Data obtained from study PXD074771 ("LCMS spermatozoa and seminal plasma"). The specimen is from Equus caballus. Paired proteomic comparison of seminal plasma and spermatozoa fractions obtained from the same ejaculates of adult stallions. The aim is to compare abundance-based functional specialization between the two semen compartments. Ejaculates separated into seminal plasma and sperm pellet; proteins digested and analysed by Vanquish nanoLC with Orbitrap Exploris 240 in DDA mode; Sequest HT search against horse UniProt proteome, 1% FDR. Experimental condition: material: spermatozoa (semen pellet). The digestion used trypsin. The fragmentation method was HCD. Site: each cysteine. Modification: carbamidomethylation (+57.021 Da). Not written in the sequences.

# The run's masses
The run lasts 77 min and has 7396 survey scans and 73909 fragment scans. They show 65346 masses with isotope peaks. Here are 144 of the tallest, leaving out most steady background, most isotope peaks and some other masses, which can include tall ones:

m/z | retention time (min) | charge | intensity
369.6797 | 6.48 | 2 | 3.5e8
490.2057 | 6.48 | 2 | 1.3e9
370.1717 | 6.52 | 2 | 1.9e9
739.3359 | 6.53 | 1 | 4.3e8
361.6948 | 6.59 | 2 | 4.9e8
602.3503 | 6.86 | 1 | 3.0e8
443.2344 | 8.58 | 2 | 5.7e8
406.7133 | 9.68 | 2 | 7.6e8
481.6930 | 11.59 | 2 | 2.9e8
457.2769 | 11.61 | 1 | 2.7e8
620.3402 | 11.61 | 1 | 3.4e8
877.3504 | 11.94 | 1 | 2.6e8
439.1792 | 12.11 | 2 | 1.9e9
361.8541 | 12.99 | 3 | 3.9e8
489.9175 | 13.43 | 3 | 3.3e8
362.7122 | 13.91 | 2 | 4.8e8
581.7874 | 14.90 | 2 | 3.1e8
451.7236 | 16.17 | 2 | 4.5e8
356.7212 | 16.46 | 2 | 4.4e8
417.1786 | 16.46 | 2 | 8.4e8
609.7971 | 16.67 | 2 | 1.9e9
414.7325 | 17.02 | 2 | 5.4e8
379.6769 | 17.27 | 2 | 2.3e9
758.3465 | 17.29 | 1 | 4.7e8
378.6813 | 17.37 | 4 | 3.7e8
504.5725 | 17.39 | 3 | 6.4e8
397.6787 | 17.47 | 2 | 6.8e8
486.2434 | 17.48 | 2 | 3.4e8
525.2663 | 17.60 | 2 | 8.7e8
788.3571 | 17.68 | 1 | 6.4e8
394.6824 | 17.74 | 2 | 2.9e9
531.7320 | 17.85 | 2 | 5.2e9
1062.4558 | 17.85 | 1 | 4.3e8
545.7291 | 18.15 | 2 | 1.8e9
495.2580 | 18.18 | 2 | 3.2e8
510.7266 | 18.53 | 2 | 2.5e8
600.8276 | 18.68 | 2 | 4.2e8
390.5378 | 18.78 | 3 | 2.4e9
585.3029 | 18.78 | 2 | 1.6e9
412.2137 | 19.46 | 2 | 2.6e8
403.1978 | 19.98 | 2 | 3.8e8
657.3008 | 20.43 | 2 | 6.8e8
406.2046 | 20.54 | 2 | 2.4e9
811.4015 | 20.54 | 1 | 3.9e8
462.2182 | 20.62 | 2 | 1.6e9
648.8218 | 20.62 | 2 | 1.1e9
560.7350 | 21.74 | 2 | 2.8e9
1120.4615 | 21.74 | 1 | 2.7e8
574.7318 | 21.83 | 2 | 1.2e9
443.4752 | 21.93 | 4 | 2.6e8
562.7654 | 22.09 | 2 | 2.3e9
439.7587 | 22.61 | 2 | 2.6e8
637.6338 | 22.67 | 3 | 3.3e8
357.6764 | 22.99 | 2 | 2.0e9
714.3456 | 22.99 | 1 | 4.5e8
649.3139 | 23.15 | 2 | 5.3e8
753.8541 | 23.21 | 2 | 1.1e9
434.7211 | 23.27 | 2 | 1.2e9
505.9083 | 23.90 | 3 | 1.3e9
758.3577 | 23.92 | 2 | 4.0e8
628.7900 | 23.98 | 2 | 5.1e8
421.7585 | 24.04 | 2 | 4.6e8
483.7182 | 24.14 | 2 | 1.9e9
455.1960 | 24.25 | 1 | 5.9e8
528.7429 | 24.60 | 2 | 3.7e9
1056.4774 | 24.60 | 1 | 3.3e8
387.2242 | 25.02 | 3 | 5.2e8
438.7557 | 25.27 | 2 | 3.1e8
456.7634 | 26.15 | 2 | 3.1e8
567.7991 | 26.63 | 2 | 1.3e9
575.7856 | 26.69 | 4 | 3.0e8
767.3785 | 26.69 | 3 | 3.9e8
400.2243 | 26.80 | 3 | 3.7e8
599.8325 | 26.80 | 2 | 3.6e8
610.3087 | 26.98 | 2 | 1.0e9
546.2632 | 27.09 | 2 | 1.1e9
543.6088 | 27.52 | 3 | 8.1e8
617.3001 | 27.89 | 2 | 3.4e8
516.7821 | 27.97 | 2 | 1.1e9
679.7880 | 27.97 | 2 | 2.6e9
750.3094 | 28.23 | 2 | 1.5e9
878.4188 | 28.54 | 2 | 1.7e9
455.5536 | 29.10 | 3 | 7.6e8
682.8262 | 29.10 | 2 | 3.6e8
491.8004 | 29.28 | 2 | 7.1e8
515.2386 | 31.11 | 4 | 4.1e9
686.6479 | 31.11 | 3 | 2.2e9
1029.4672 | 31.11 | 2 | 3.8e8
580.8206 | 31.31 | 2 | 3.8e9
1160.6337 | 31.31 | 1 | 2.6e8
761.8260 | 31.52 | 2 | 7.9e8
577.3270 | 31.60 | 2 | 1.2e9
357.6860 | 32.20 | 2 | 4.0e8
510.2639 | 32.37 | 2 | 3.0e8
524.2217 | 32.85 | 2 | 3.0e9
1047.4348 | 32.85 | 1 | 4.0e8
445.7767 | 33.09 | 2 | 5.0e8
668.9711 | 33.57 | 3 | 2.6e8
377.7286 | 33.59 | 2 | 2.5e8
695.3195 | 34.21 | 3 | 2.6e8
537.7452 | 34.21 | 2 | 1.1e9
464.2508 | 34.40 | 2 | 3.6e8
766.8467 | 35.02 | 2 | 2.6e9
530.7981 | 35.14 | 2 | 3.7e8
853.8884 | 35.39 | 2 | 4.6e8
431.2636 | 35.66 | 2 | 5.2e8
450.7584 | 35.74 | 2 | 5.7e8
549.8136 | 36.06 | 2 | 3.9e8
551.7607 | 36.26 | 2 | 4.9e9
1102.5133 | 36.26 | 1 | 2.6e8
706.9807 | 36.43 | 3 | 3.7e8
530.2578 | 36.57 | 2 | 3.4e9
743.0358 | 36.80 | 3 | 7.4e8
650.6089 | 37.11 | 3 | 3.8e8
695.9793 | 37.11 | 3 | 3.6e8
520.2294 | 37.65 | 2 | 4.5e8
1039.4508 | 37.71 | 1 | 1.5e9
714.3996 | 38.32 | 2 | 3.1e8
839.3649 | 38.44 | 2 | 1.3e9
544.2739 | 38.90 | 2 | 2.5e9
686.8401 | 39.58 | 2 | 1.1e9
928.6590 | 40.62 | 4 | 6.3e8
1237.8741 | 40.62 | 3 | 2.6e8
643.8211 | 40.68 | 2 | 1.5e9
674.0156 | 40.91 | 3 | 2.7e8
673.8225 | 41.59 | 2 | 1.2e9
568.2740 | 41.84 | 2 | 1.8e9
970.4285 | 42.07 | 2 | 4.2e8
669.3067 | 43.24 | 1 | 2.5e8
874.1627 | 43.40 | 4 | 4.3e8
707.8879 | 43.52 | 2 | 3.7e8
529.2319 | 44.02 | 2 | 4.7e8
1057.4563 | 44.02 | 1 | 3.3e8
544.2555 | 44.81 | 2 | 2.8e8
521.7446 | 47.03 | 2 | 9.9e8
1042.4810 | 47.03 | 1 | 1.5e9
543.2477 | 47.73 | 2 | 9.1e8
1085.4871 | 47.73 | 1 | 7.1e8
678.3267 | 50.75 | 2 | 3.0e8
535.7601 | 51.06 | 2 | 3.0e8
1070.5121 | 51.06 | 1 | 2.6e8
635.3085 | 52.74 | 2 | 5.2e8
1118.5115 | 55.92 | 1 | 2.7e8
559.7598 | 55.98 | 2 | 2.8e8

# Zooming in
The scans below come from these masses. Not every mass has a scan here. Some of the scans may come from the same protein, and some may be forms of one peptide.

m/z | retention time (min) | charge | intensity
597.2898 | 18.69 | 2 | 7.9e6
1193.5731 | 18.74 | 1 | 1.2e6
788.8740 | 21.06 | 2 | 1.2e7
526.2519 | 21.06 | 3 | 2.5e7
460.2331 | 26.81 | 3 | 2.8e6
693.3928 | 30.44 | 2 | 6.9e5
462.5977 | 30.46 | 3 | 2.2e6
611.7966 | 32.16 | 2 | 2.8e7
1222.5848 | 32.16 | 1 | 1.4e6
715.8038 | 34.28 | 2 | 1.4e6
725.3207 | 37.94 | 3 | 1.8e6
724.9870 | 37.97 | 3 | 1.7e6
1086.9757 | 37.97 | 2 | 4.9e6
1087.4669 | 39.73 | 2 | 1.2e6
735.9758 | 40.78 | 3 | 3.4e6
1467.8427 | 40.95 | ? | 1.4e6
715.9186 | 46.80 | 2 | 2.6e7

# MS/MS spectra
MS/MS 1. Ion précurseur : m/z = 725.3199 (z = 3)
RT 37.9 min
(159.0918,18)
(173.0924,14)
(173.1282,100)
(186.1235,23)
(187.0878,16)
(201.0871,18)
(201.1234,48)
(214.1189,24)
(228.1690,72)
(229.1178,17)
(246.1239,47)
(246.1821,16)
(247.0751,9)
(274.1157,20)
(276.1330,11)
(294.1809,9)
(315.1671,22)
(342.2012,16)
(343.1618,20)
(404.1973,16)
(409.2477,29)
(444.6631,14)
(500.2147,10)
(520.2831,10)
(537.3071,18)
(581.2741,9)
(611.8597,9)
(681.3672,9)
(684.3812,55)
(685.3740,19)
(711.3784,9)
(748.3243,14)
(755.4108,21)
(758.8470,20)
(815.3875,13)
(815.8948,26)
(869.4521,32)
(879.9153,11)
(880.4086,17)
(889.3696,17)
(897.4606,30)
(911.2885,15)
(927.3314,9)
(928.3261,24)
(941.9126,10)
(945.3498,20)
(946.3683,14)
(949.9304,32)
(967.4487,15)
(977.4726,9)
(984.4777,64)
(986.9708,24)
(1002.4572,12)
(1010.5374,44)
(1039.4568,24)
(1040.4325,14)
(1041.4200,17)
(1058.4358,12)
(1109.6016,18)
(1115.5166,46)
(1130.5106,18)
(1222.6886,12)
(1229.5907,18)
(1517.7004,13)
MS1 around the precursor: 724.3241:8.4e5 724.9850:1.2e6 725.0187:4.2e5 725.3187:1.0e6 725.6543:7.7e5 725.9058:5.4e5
Top candidate: AEGNQGCNGGLMDNAFQYVK via the M+1 peak, probability 0.99
Source protein: Cathepsin V (CTSV, F7BPX8)
Labelled peaks:
| m/z | ion |
|---|---|
| 173.0924 | a2 |
| 201.0871 | b2 |
| 246.1821 | y2 |
| 409.2477 | y3 |
| 500.2147 | b5 |
| 520.2831 | y4-NH3 |
| 537.3071 | y4 |
| 684.3812 | y5 |
| 755.4108 | y6 |
| 869.4521 | y7 |
| 927.3314 | b10-H2O |
| 928.3261 | b10-NH3 |
| 945.3498 | b10 |
| 949.9304 | y17-NH3^2 |
| 967.4487 | y8-NH3 |
| 984.4777 | y8 |
| 1040.4325 | b11-H2O |
| 1041.4200 | b11-NH3 |
| 1058.4358 | b11 |
| 1115.5166 | y9 |

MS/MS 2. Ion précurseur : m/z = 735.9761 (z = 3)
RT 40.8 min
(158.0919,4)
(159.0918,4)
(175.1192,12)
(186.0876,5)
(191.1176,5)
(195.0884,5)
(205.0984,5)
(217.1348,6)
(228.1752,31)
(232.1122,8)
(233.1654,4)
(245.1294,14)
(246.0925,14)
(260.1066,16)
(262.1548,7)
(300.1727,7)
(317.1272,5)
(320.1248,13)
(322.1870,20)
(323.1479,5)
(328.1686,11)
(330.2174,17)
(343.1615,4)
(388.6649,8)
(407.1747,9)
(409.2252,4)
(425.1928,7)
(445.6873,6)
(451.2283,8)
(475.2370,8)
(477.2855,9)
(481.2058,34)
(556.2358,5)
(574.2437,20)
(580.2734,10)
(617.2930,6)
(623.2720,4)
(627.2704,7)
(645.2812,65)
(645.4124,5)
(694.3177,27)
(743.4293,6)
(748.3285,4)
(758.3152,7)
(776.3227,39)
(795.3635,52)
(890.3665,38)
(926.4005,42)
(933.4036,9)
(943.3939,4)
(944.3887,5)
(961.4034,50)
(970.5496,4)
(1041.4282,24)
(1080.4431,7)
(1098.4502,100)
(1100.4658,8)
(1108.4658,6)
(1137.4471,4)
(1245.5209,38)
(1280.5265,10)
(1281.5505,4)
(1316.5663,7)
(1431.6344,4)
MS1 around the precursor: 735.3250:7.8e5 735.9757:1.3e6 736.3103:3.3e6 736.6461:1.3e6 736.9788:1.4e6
Top candidate: HGFTMAMNAFGDMTNEEFR, probability 0.99
Source protein: Cathepsin V (CTSV, F7BPX8)
Labelled peaks:
| m/z | ion |
|---|---|
| 158.0919 | y1-NH3 |
| 175.1192 | y1 |
| 186.0876 | int(NA) |
| 195.0884 | b2 |
| 205.0984 | int(GF) |
| 246.0925 | int(MN) |
| 317.1272 | int(AMN) |
| 320.1248 | int(FGD) |
| 322.1870 | y2 |
| 323.1479 | b6^2 |
| 388.6649 | b7^2 |
| 425.1928 | b4-H2O |
| 445.6873 | b8^2 |
| 451.2283 | y3 |
| 481.2058 | b9^2 |
| 556.2358 | b5-H2O |
| 574.2437 | b5 |
| 580.2734 | y4 |
| 623.2720 | y10^2 |
| 627.2704 | b6-H2O |
| 645.2812 | b6 |
| 694.3177 | y5 |
| 748.3285 | a7 |
| 758.3152 | b7-H2O |
| 776.3227 | b7 |
| 795.3635 | y6 |
| 890.3665 | b8 |
| 926.4005 | y7 |
| 933.4036 | a9 |
| 943.3939 | b9-H2O |
| 944.3887 | b9-NH3 |
| 961.4034 | b9 |
| 1041.4282 | y8 |
| 1080.4431 | y9-H2O |
| 1098.4502 | y9 |
| 1108.4658 | b10 |
| 1245.5209 | y10 |
| 1280.5265 | b12 |
| 1316.5663 | y11 |

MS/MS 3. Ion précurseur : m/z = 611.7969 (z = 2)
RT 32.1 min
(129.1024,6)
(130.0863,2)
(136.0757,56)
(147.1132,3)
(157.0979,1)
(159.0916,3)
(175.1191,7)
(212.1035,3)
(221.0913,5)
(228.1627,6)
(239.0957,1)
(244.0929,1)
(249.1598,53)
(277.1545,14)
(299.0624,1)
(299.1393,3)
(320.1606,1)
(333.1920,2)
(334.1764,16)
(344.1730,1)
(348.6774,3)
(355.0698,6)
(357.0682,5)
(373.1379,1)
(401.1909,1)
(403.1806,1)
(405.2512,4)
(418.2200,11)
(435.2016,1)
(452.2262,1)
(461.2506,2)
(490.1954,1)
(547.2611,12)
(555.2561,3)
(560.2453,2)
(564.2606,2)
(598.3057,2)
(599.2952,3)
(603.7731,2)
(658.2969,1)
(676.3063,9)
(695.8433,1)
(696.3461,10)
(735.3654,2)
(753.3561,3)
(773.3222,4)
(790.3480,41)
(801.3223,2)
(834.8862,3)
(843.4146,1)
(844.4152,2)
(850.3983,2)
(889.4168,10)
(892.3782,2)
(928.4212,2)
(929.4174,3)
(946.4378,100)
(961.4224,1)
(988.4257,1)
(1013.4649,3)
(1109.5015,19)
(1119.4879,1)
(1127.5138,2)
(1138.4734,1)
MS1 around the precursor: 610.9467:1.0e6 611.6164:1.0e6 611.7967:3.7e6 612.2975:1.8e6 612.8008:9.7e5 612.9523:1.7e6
Top candidate: LYGVNEEGWR, probability 0.99
Source protein: Cathepsin V (CTSV, F7BPX8)
Labelled peaks:
| m/z | ion |
|---|---|
| 129.1024 | int(GV-CO) |
| 136.0757 | immonium Y |
| 157.0979 | int(GV) |
| 159.0916 | immonium W |
| 175.1191 | y1 |
| 221.0913 | int(YG) |
| 244.0929 | int(NE) |
| 249.1598 | a2 |
| 277.1545 | b2 |
| 320.1606 | int(YGV) |
| 334.1764 | b3 |
| 344.1730 | y2-NH3 |
| 373.1379 | int(NEE) |
| 401.1909 | y3-NH3 |
| 418.2200 | y3 |
| 547.2611 | y4 |
| 555.2561 | y9^2 |
| 658.2969 | y5-H2O |
| 676.3063 | y5 |
| 773.3222 | y6-NH3 |
| 790.3480 | y6 |
| 889.4168 | y7 |
| 928.4212 | y8-H2O |
| 929.4174 | y8-NH3 |
| 946.4378 | y8 |
| 1109.5015 | y9 |

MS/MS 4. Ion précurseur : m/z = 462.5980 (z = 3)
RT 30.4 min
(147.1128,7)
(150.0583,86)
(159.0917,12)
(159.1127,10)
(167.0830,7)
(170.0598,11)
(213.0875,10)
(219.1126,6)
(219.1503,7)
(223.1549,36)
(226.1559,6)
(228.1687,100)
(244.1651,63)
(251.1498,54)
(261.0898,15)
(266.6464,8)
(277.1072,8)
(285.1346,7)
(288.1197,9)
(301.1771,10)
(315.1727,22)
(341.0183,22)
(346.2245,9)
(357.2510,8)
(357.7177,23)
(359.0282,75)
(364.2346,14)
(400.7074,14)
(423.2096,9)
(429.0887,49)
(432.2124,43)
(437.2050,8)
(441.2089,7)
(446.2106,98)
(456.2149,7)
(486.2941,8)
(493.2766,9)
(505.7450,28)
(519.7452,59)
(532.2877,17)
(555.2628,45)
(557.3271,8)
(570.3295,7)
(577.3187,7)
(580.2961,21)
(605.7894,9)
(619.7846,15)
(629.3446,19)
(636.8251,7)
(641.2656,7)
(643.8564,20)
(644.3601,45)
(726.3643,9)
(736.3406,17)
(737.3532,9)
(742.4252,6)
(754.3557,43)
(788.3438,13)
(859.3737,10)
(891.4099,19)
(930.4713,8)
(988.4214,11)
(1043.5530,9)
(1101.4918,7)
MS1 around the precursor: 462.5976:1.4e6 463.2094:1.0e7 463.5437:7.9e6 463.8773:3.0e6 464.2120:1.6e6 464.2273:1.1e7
Top candidate: VFREPLSAELPK, probability 0.99
Source protein: a variant or close relative of Cathepsin V (CTSV, F7BPX8)
Labelled peaks:
| m/z | ion |
|---|---|
| 147.1128 | y1 |
| 219.1503 | a2 |
| 226.1559 | y2-H2O |
| 244.1651 | y2 |
| 266.6464 | b4^2 |
| 315.1727 | b5^2 |
| 357.2510 | y3 |
| 486.2941 | y4 |
| 532.2877 | b4 |
| 557.3271 | y5 |
| 570.3295 | y10^2 |
| 629.3446 | b5 |
| 643.8564 | y11^2 |
| 644.3601 | y6 |
| 742.4252 | b6 |

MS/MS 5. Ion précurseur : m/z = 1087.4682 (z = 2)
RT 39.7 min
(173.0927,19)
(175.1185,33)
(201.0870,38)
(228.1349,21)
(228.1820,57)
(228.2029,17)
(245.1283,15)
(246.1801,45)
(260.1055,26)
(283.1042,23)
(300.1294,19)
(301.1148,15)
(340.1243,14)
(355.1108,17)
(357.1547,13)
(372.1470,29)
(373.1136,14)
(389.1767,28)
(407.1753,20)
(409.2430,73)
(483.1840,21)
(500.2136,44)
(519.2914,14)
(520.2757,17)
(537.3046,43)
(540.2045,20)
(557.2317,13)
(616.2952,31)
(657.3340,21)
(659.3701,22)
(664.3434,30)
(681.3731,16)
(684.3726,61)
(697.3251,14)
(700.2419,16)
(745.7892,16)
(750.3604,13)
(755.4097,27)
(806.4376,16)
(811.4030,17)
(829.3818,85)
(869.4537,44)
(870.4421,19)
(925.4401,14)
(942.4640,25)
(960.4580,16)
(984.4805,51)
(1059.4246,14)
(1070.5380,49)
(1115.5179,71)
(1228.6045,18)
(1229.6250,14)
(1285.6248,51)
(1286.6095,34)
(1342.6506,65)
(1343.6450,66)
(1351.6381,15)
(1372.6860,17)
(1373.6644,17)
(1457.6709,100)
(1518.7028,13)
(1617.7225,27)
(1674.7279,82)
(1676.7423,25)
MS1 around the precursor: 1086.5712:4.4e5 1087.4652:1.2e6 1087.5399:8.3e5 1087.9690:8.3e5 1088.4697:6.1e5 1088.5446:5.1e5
Top candidate: AEGNQGCN(+0.98)GGLMDNAFQYVK, probability 0.95
Source protein: Cathepsin V (CTSV, F7BPX8)
Labelled peaks:
| m/z | ion |
|---|---|
| 173.0927 | a2 |
| 201.0870 | b2 |
| 228.1349 | int(GGL) |
| 246.1801 | y2 |
| 283.1042 | int(EGN-H2O) |
| 300.1294 | int(GNQ) |
| 301.1148 | int(EGN) |
| 357.1547 | int(GNQG) |
| 409.2430 | y3 |
| 483.1840 | b5-NH3 |
| 500.2136 | b5 |
| 519.2914 | y4-H2O |
| 520.2757 | y4-NH3 |
| 537.3046 | y4 |
| 540.2045 | b6-NH3 |
| 557.2317 | b6 |
| 684.3726 | y5 |
| 700.2419 | b7-NH3 |
| 755.4097 | y6 |
| 869.4537 | y7 |
| 984.4805 | y8 |
| 1059.4246 | b11 |
| 1115.5179 | y9 |
| 1228.6045 | y10 |
| 1285.6248 | y11 |
| 1342.6506 | y12 |
| 1343.6450 | y12 M+1 |
| 1457.6709 | y13 |
| 1674.7279 | y15 |

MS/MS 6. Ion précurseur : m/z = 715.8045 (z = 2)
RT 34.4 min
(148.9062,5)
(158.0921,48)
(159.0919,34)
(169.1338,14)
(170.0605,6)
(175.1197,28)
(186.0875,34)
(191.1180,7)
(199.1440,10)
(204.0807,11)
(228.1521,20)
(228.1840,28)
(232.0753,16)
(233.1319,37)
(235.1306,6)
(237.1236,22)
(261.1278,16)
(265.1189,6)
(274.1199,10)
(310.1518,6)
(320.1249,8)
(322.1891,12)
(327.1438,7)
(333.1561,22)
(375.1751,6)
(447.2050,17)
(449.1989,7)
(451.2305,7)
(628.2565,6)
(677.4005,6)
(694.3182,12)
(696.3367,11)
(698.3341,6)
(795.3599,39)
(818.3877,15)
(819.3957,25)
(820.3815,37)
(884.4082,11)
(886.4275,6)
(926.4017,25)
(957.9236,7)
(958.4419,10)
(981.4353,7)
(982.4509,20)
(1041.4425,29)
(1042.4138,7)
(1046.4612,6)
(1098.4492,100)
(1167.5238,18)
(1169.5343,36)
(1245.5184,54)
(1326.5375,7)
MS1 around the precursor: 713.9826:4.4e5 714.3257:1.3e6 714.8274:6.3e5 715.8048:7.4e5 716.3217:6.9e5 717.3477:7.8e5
Relative to scan 2, this peptide measures about 775.31 Da lighter. Shared peaks include that scan's y2, y3, y5, y6, y7, y8, y9 and y10. Moved by the same mass: that scan's b9 to 186.0875 (b2 here), b10 to 333.1561 (b3 here).
Top candidate: NAFGDMTNEEFR, probability 0.99
Source protein: Cathepsin V (CTSV, F7BPX8)
Labelled peaks:
| m/z | ion |
|---|---|
| 158.0921 | a2 |
| 175.1197 | y1 |
| 186.0875 | b2 |
| 320.1249 | int(FGD) |
| 322.1891 | y2 |
| 333.1561 | b3 |
| 451.2305 | y3 |
| 694.3182 | y5 |
| 795.3599 | y6 |
| 926.4017 | y7 |
| 1041.4425 | y8 |
| 1098.4492 | y9 |
| 1245.5184 | y10 |

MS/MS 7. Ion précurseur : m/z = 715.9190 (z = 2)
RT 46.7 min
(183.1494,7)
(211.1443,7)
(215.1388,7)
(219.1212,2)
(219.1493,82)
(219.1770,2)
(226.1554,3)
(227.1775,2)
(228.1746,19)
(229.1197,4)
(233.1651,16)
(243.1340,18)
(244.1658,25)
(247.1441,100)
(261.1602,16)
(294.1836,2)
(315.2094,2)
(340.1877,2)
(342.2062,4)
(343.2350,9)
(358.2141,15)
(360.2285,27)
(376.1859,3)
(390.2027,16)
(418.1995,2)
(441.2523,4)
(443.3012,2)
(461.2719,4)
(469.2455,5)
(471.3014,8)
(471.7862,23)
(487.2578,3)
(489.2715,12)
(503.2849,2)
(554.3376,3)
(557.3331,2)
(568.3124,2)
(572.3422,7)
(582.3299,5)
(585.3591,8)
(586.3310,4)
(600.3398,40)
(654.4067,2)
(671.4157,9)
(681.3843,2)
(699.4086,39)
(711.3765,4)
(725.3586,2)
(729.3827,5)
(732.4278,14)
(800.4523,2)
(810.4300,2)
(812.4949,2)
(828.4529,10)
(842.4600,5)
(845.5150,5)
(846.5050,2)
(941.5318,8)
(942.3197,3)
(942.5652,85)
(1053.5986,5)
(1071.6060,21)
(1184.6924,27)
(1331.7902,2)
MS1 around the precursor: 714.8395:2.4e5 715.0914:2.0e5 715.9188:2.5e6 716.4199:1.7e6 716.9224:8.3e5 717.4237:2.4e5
Top candidate: VFLEPLFLEVPK, probability 0.99
Source protein: Cathepsin V (CTSV, F7BPX8)
Labelled peaks:
| m/z | ion |
|---|---|
| 183.1494 | int(PL-CO) |
| 211.1443 | int(PL) |
| 215.1388 | int(LE-CO) |
| 219.1493 | a2 |
| 226.1554 | y2-H2O |
| 229.1197 | int(EV) |
| 233.1651 | int(FL-CO) |
| 243.1340 | int(LE) |
| 244.1658 | y2 |
| 247.1441 | b2 |
| 261.1602 | int(FL) |
| 340.1877 | int(LEP) |
| 343.2350 | y3 |
| 358.2141 | int(PLF) |
| 360.2285 | b3 |
| 390.2027 | int(FLE) |
| 471.7862 | y8^2 |
| 487.2578 | int(FLEP) |
| 489.2715 | b4 |
| 503.2849 | int(LFLE) |
| 568.3124 | b5-H2O |
| 585.3591 | y5 |
| 600.3398 | int(PLFLE) |
| 671.4157 | a6 |
| 699.4086 | b6 |
| 732.4278 | y6 |
| 845.5150 | y7 |
| 942.5652 | y8 |
| 1053.5986 | y9-H2O |
| 1071.6060 | y9 |
| 1184.6924 | y10 |

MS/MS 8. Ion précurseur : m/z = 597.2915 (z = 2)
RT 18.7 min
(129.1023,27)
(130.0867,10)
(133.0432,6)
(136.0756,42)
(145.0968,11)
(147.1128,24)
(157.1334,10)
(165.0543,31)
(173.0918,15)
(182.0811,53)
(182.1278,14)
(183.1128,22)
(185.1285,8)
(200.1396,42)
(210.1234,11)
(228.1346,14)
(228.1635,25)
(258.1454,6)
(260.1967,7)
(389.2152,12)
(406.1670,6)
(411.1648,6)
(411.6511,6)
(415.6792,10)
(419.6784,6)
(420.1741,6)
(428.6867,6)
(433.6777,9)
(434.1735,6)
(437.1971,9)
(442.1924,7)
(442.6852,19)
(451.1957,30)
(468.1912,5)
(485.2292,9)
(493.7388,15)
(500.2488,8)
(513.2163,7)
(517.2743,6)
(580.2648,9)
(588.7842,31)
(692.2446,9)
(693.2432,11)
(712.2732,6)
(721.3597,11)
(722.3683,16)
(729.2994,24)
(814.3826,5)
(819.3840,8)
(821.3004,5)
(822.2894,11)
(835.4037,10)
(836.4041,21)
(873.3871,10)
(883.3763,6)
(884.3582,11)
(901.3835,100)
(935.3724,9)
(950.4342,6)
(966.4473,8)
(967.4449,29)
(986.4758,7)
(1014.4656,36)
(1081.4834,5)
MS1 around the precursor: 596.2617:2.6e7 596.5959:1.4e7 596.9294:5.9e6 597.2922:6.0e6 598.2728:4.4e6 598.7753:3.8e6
Top candidate: QVMNGFQNQK, probability 0.99
Source protein: Cathepsin V (CTSV, F7BPX8)
Labelled peaks:
| m/z | ion |
|---|---|
| 129.1023 | y1-H2O |
| 130.0867 | y1-NH3 |
| 147.1128 | y1 |
| 200.1396 | a2 |
| 210.1234 | b2-H2O |
| 228.1346 | b2 |
| 258.1454 | y2-NH3 |
| 389.2152 | y3 |
| 500.2488 | y4-NH3 |
| 513.2163 | b5-NH3 |
| 517.2743 | y4 |
| 721.3597 | y6 |
| 835.4037 | y7 |
| 966.4473 | y8 |

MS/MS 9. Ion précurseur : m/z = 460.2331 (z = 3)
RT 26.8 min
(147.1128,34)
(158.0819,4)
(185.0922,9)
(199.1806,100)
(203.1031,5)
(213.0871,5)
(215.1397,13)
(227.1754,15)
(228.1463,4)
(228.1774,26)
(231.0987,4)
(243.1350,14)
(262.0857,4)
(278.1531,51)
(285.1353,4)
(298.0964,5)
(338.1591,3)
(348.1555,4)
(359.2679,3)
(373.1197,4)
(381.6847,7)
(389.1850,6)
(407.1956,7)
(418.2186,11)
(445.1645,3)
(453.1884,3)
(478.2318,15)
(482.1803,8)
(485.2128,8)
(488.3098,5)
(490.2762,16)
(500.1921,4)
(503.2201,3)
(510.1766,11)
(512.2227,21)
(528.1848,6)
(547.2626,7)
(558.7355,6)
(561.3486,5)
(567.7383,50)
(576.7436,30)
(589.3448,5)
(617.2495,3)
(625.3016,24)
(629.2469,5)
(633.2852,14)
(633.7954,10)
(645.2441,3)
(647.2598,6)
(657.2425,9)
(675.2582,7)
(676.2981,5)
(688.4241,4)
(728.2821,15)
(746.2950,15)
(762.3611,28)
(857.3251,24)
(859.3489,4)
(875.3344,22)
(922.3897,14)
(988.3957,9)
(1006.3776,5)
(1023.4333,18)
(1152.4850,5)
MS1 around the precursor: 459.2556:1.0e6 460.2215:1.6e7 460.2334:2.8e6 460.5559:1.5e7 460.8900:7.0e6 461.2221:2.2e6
Compared with scan 3, this peptide measures about 156.10 Da heavier. Recurring here: scan 3's y3, y4 and y5. Shifted by that mass: that scan's b3 to 490.2762 (b4 here).
Top candidate: RLYGVNEEGWR, probability 0.90
Source protein: Cathepsin V (CTSV, F7BPX8)
Labelled peaks:
| m/z | ion |
|---|---|
| 418.2186 | y3 |
| 490.2762 | b4 |
| 547.2626 | y4 |
| 561.3486 | a5 |
| 589.3448 | b5 |
| 676.2981 | y5 |

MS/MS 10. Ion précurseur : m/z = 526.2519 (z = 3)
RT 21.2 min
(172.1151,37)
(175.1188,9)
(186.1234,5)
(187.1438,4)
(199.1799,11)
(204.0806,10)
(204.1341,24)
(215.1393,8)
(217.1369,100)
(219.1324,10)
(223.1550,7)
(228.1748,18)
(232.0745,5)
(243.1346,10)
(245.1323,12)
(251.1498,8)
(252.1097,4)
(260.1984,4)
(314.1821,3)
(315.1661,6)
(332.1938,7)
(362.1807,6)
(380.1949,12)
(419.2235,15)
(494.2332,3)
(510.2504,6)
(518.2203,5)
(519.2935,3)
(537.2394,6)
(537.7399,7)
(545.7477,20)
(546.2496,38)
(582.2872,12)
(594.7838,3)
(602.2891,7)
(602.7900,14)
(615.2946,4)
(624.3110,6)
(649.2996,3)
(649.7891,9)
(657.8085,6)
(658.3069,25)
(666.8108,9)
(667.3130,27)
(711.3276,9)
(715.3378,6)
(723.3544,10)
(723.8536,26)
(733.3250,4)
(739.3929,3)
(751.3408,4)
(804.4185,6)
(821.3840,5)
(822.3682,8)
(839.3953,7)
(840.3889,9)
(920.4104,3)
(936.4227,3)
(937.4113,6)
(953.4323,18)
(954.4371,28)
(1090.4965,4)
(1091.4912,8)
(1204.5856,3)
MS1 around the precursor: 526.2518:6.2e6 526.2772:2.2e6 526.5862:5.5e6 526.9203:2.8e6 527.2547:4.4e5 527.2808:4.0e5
Top candidate: MIELHNQEYSQGK, probability 0.99
Source protein: Cathepsin V (CTSV, F7BPX8)
Labelled peaks:
| m/z | ion |
|---|---|
| 186.1234 | y2-H2O |
| 204.1341 | y2 |
| 215.1393 | int(IE-CO) |
| 217.1369 | a2 |
| 223.1550 | int(LH-CO) |
| 243.1346 | int(IE) |
| 245.1323 | b2 |
| 251.1498 | int(LH) |
| 252.1097 | int(HN) |
| 314.1821 | y3-H2O |
| 315.1661 | y3-NH3 |
| 332.1938 | y3 |
| 362.1807 | int(ELH-H2O) |
| 380.1949 | int(ELH) |
| 419.2235 | y4 |
| 494.2332 | int(ELHN) |
| 537.2394 | y9-NH3^2 |
| 537.7399 | y9-NH3^2 M+1 |
| 545.7477 | y9^2 |
| 582.2872 | y5 |
| 602.2891 | y10^2 |
| 624.3110 | b5 |
| 657.8085 | y11-H2O^2 |
| 658.3069 | y11-NH3^2 |
| 666.8108 | y11^2 |
| 711.3276 | y6 |
| 723.3544 | y12^2 |
| 821.3840 | y7-H2O |
| 822.3682 | y7-NH3 |
| 839.3953 | y7 |
| 953.4323 | y8 |
| 1090.4965 | y9 |

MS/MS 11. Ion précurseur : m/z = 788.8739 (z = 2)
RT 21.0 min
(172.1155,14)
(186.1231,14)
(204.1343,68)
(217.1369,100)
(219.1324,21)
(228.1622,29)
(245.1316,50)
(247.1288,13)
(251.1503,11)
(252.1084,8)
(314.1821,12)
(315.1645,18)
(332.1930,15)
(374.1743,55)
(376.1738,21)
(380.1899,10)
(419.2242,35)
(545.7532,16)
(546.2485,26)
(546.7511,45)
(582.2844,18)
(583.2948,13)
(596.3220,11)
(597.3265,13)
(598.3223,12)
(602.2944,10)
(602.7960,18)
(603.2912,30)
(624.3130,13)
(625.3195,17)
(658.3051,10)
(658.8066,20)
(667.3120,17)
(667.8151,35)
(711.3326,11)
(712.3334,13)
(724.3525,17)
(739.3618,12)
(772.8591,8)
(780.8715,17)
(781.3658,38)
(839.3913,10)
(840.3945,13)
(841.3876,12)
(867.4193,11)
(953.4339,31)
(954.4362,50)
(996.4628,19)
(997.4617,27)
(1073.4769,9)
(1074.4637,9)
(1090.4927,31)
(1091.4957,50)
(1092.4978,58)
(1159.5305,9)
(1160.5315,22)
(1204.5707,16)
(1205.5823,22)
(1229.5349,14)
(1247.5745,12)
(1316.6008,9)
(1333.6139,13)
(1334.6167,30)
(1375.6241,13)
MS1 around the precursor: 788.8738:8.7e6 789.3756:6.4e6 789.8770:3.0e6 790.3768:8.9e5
Same neutral mass as scan 10, in a different charge state and at about the same time. Shared peaks include that scan's y4, y5, y6, y7, y8, y9, y9^2 and y10^2.
Top candidate: MIELHNQEYSQGK, probability 0.99
Source protein: Cathepsin V (CTSV, F7BPX8)
Labelled peaks:
| m/z | ion |
|---|---|
| 186.1231 | y2-H2O |
| 204.1343 | y2 |
| 217.1369 | a2 |
| 245.1316 | b2 |
| 314.1821 | y3-H2O |
| 315.1645 | y3-NH3 |
| 332.1930 | y3 |
| 374.1743 | b3 |
| 380.1899 | int(ELH) |
| 419.2242 | y4 |
| 545.7532 | y9^2 |
| 582.2844 | y5 |
| 596.3220 | a5 |
| 602.2944 | y10^2 |
| 624.3130 | b5 |
| 658.3051 | y11-NH3^2 |
| 711.3326 | y6 |
| 839.3913 | y7 |
| 953.4339 | y8 |
| 1073.4769 | y9-NH3 |
| 1090.4927 | y9 |

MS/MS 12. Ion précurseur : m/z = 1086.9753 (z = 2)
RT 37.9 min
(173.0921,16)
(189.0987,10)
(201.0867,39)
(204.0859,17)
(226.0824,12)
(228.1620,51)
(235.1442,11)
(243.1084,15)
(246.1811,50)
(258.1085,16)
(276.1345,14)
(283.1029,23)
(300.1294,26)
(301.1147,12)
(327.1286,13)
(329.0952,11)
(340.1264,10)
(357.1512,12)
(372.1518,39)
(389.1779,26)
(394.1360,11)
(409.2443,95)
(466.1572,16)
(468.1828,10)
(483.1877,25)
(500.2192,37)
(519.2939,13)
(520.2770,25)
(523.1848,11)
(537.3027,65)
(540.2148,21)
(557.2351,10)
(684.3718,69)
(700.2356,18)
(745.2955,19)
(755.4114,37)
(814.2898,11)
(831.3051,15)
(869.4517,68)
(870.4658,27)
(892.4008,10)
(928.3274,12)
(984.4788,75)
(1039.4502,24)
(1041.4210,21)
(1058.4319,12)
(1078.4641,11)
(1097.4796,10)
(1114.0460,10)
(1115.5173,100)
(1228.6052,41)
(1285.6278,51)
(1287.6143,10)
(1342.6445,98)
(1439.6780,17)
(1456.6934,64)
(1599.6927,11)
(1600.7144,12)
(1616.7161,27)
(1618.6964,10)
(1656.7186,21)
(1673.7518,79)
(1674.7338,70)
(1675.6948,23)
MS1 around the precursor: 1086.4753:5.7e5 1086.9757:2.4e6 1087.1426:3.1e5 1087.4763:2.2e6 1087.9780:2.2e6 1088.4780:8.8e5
Relative to scan 5, this peptide measures about 0.99 Da lighter. Recurring here: that scan's y5, y6, y7, y8, y9, y10, y11 and y12. Shifted by that mass: scan 5's b11 to 1058.4319, y13 to 1456.6934, y15 to 1673.7518.
Top candidate: AEGNQGCNGGLMDNAFQYVK, probability 0.99
Source protein: Cathepsin V (CTSV, F7BPX8)
Labelled peaks:
| m/z | ion |
|---|---|
| 173.0921 | a2 |
| 201.0867 | b2 |
| 243.1084 | int(NQ) |
| 246.1811 | y2 |
| 258.1085 | b3 |
| 276.1345 | int(FQ) |
| 283.1029 | int(EGN-H2O) |
| 300.1294 | int(GNQ) |
| 301.1147 | int(EGN) |
| 357.1512 | int(GNQG) |
| 372.1518 | b4 |
| 409.2443 | y3 |
| 483.1877 | b5-NH3 |
| 519.2939 | y4-H2O |
| 520.2770 | y4-NH3 |
| 537.3027 | y4 |
| 557.2351 | b6 |
| 684.3718 | y5 |
| 700.2356 | b7-NH3 |
| 755.4114 | y6 |
| 831.3051 | b8 |
| 869.4517 | y7 |
| 892.4008 | y16-H2O^2 |
| 928.3274 | b10-NH3 |
| 984.4788 | y8 |
| 1058.4319 | b11 |
| 1078.4641 | prec-NH3^2 |
| 1115.5173 | y9 |
| 1228.6052 | y10 |
| 1285.6278 | y11 |
| 1342.6445 | y12 |
| 1456.6934 | y13 |
| 1599.6927 | y14-NH3 |
| 1616.7161 | y14 |
| 1656.7186 | y15-NH3 |
| 1673.7518 | y15 |

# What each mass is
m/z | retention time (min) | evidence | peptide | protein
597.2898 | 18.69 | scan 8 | QVMNGFQNQK | CTSV
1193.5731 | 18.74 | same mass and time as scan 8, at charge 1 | QVMNGFQNQK | CTSV
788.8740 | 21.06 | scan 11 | MIELHNQEYSQGK | CTSV
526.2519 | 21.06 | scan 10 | MIELHNQEYSQGK | CTSV
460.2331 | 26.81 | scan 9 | RLYGVNEEGWR | CTSV
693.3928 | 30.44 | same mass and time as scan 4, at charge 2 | VFREPLSAELPK | a variant or close relative of CTSV
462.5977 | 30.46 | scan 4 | VFREPLSAELPK | a variant or close relative of CTSV
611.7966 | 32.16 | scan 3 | LYGVNEEGWR | CTSV
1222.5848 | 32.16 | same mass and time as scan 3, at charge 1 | LYGVNEEGWR | CTSV
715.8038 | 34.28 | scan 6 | NAFGDMTNEEFR | CTSV
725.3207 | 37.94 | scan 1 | AEGNQGCNGGLMDNAFQYVK via the M+1 peak | CTSV
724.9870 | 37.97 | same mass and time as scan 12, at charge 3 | AEGNQGCNGGLMDNAFQYVK | CTSV
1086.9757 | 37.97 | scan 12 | AEGNQGCNGGLMDNAFQYVK | CTSV
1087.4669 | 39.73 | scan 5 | AEGNQGCN(+0.98)GGLMDNAFQYVK | CTSV
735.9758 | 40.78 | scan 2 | HGFTMAMNAFGDMTNEEFR | CTSV
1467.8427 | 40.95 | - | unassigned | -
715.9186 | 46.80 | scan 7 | VFLEPLFLEVPK | CTSV

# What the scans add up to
- Scans 1, 2, 3, 4, 5, 6, 7, 8, 9, 10, 11 and 12: 9 peptides of Cathepsin V (CTSV, F7BPX8) or of its close relatives.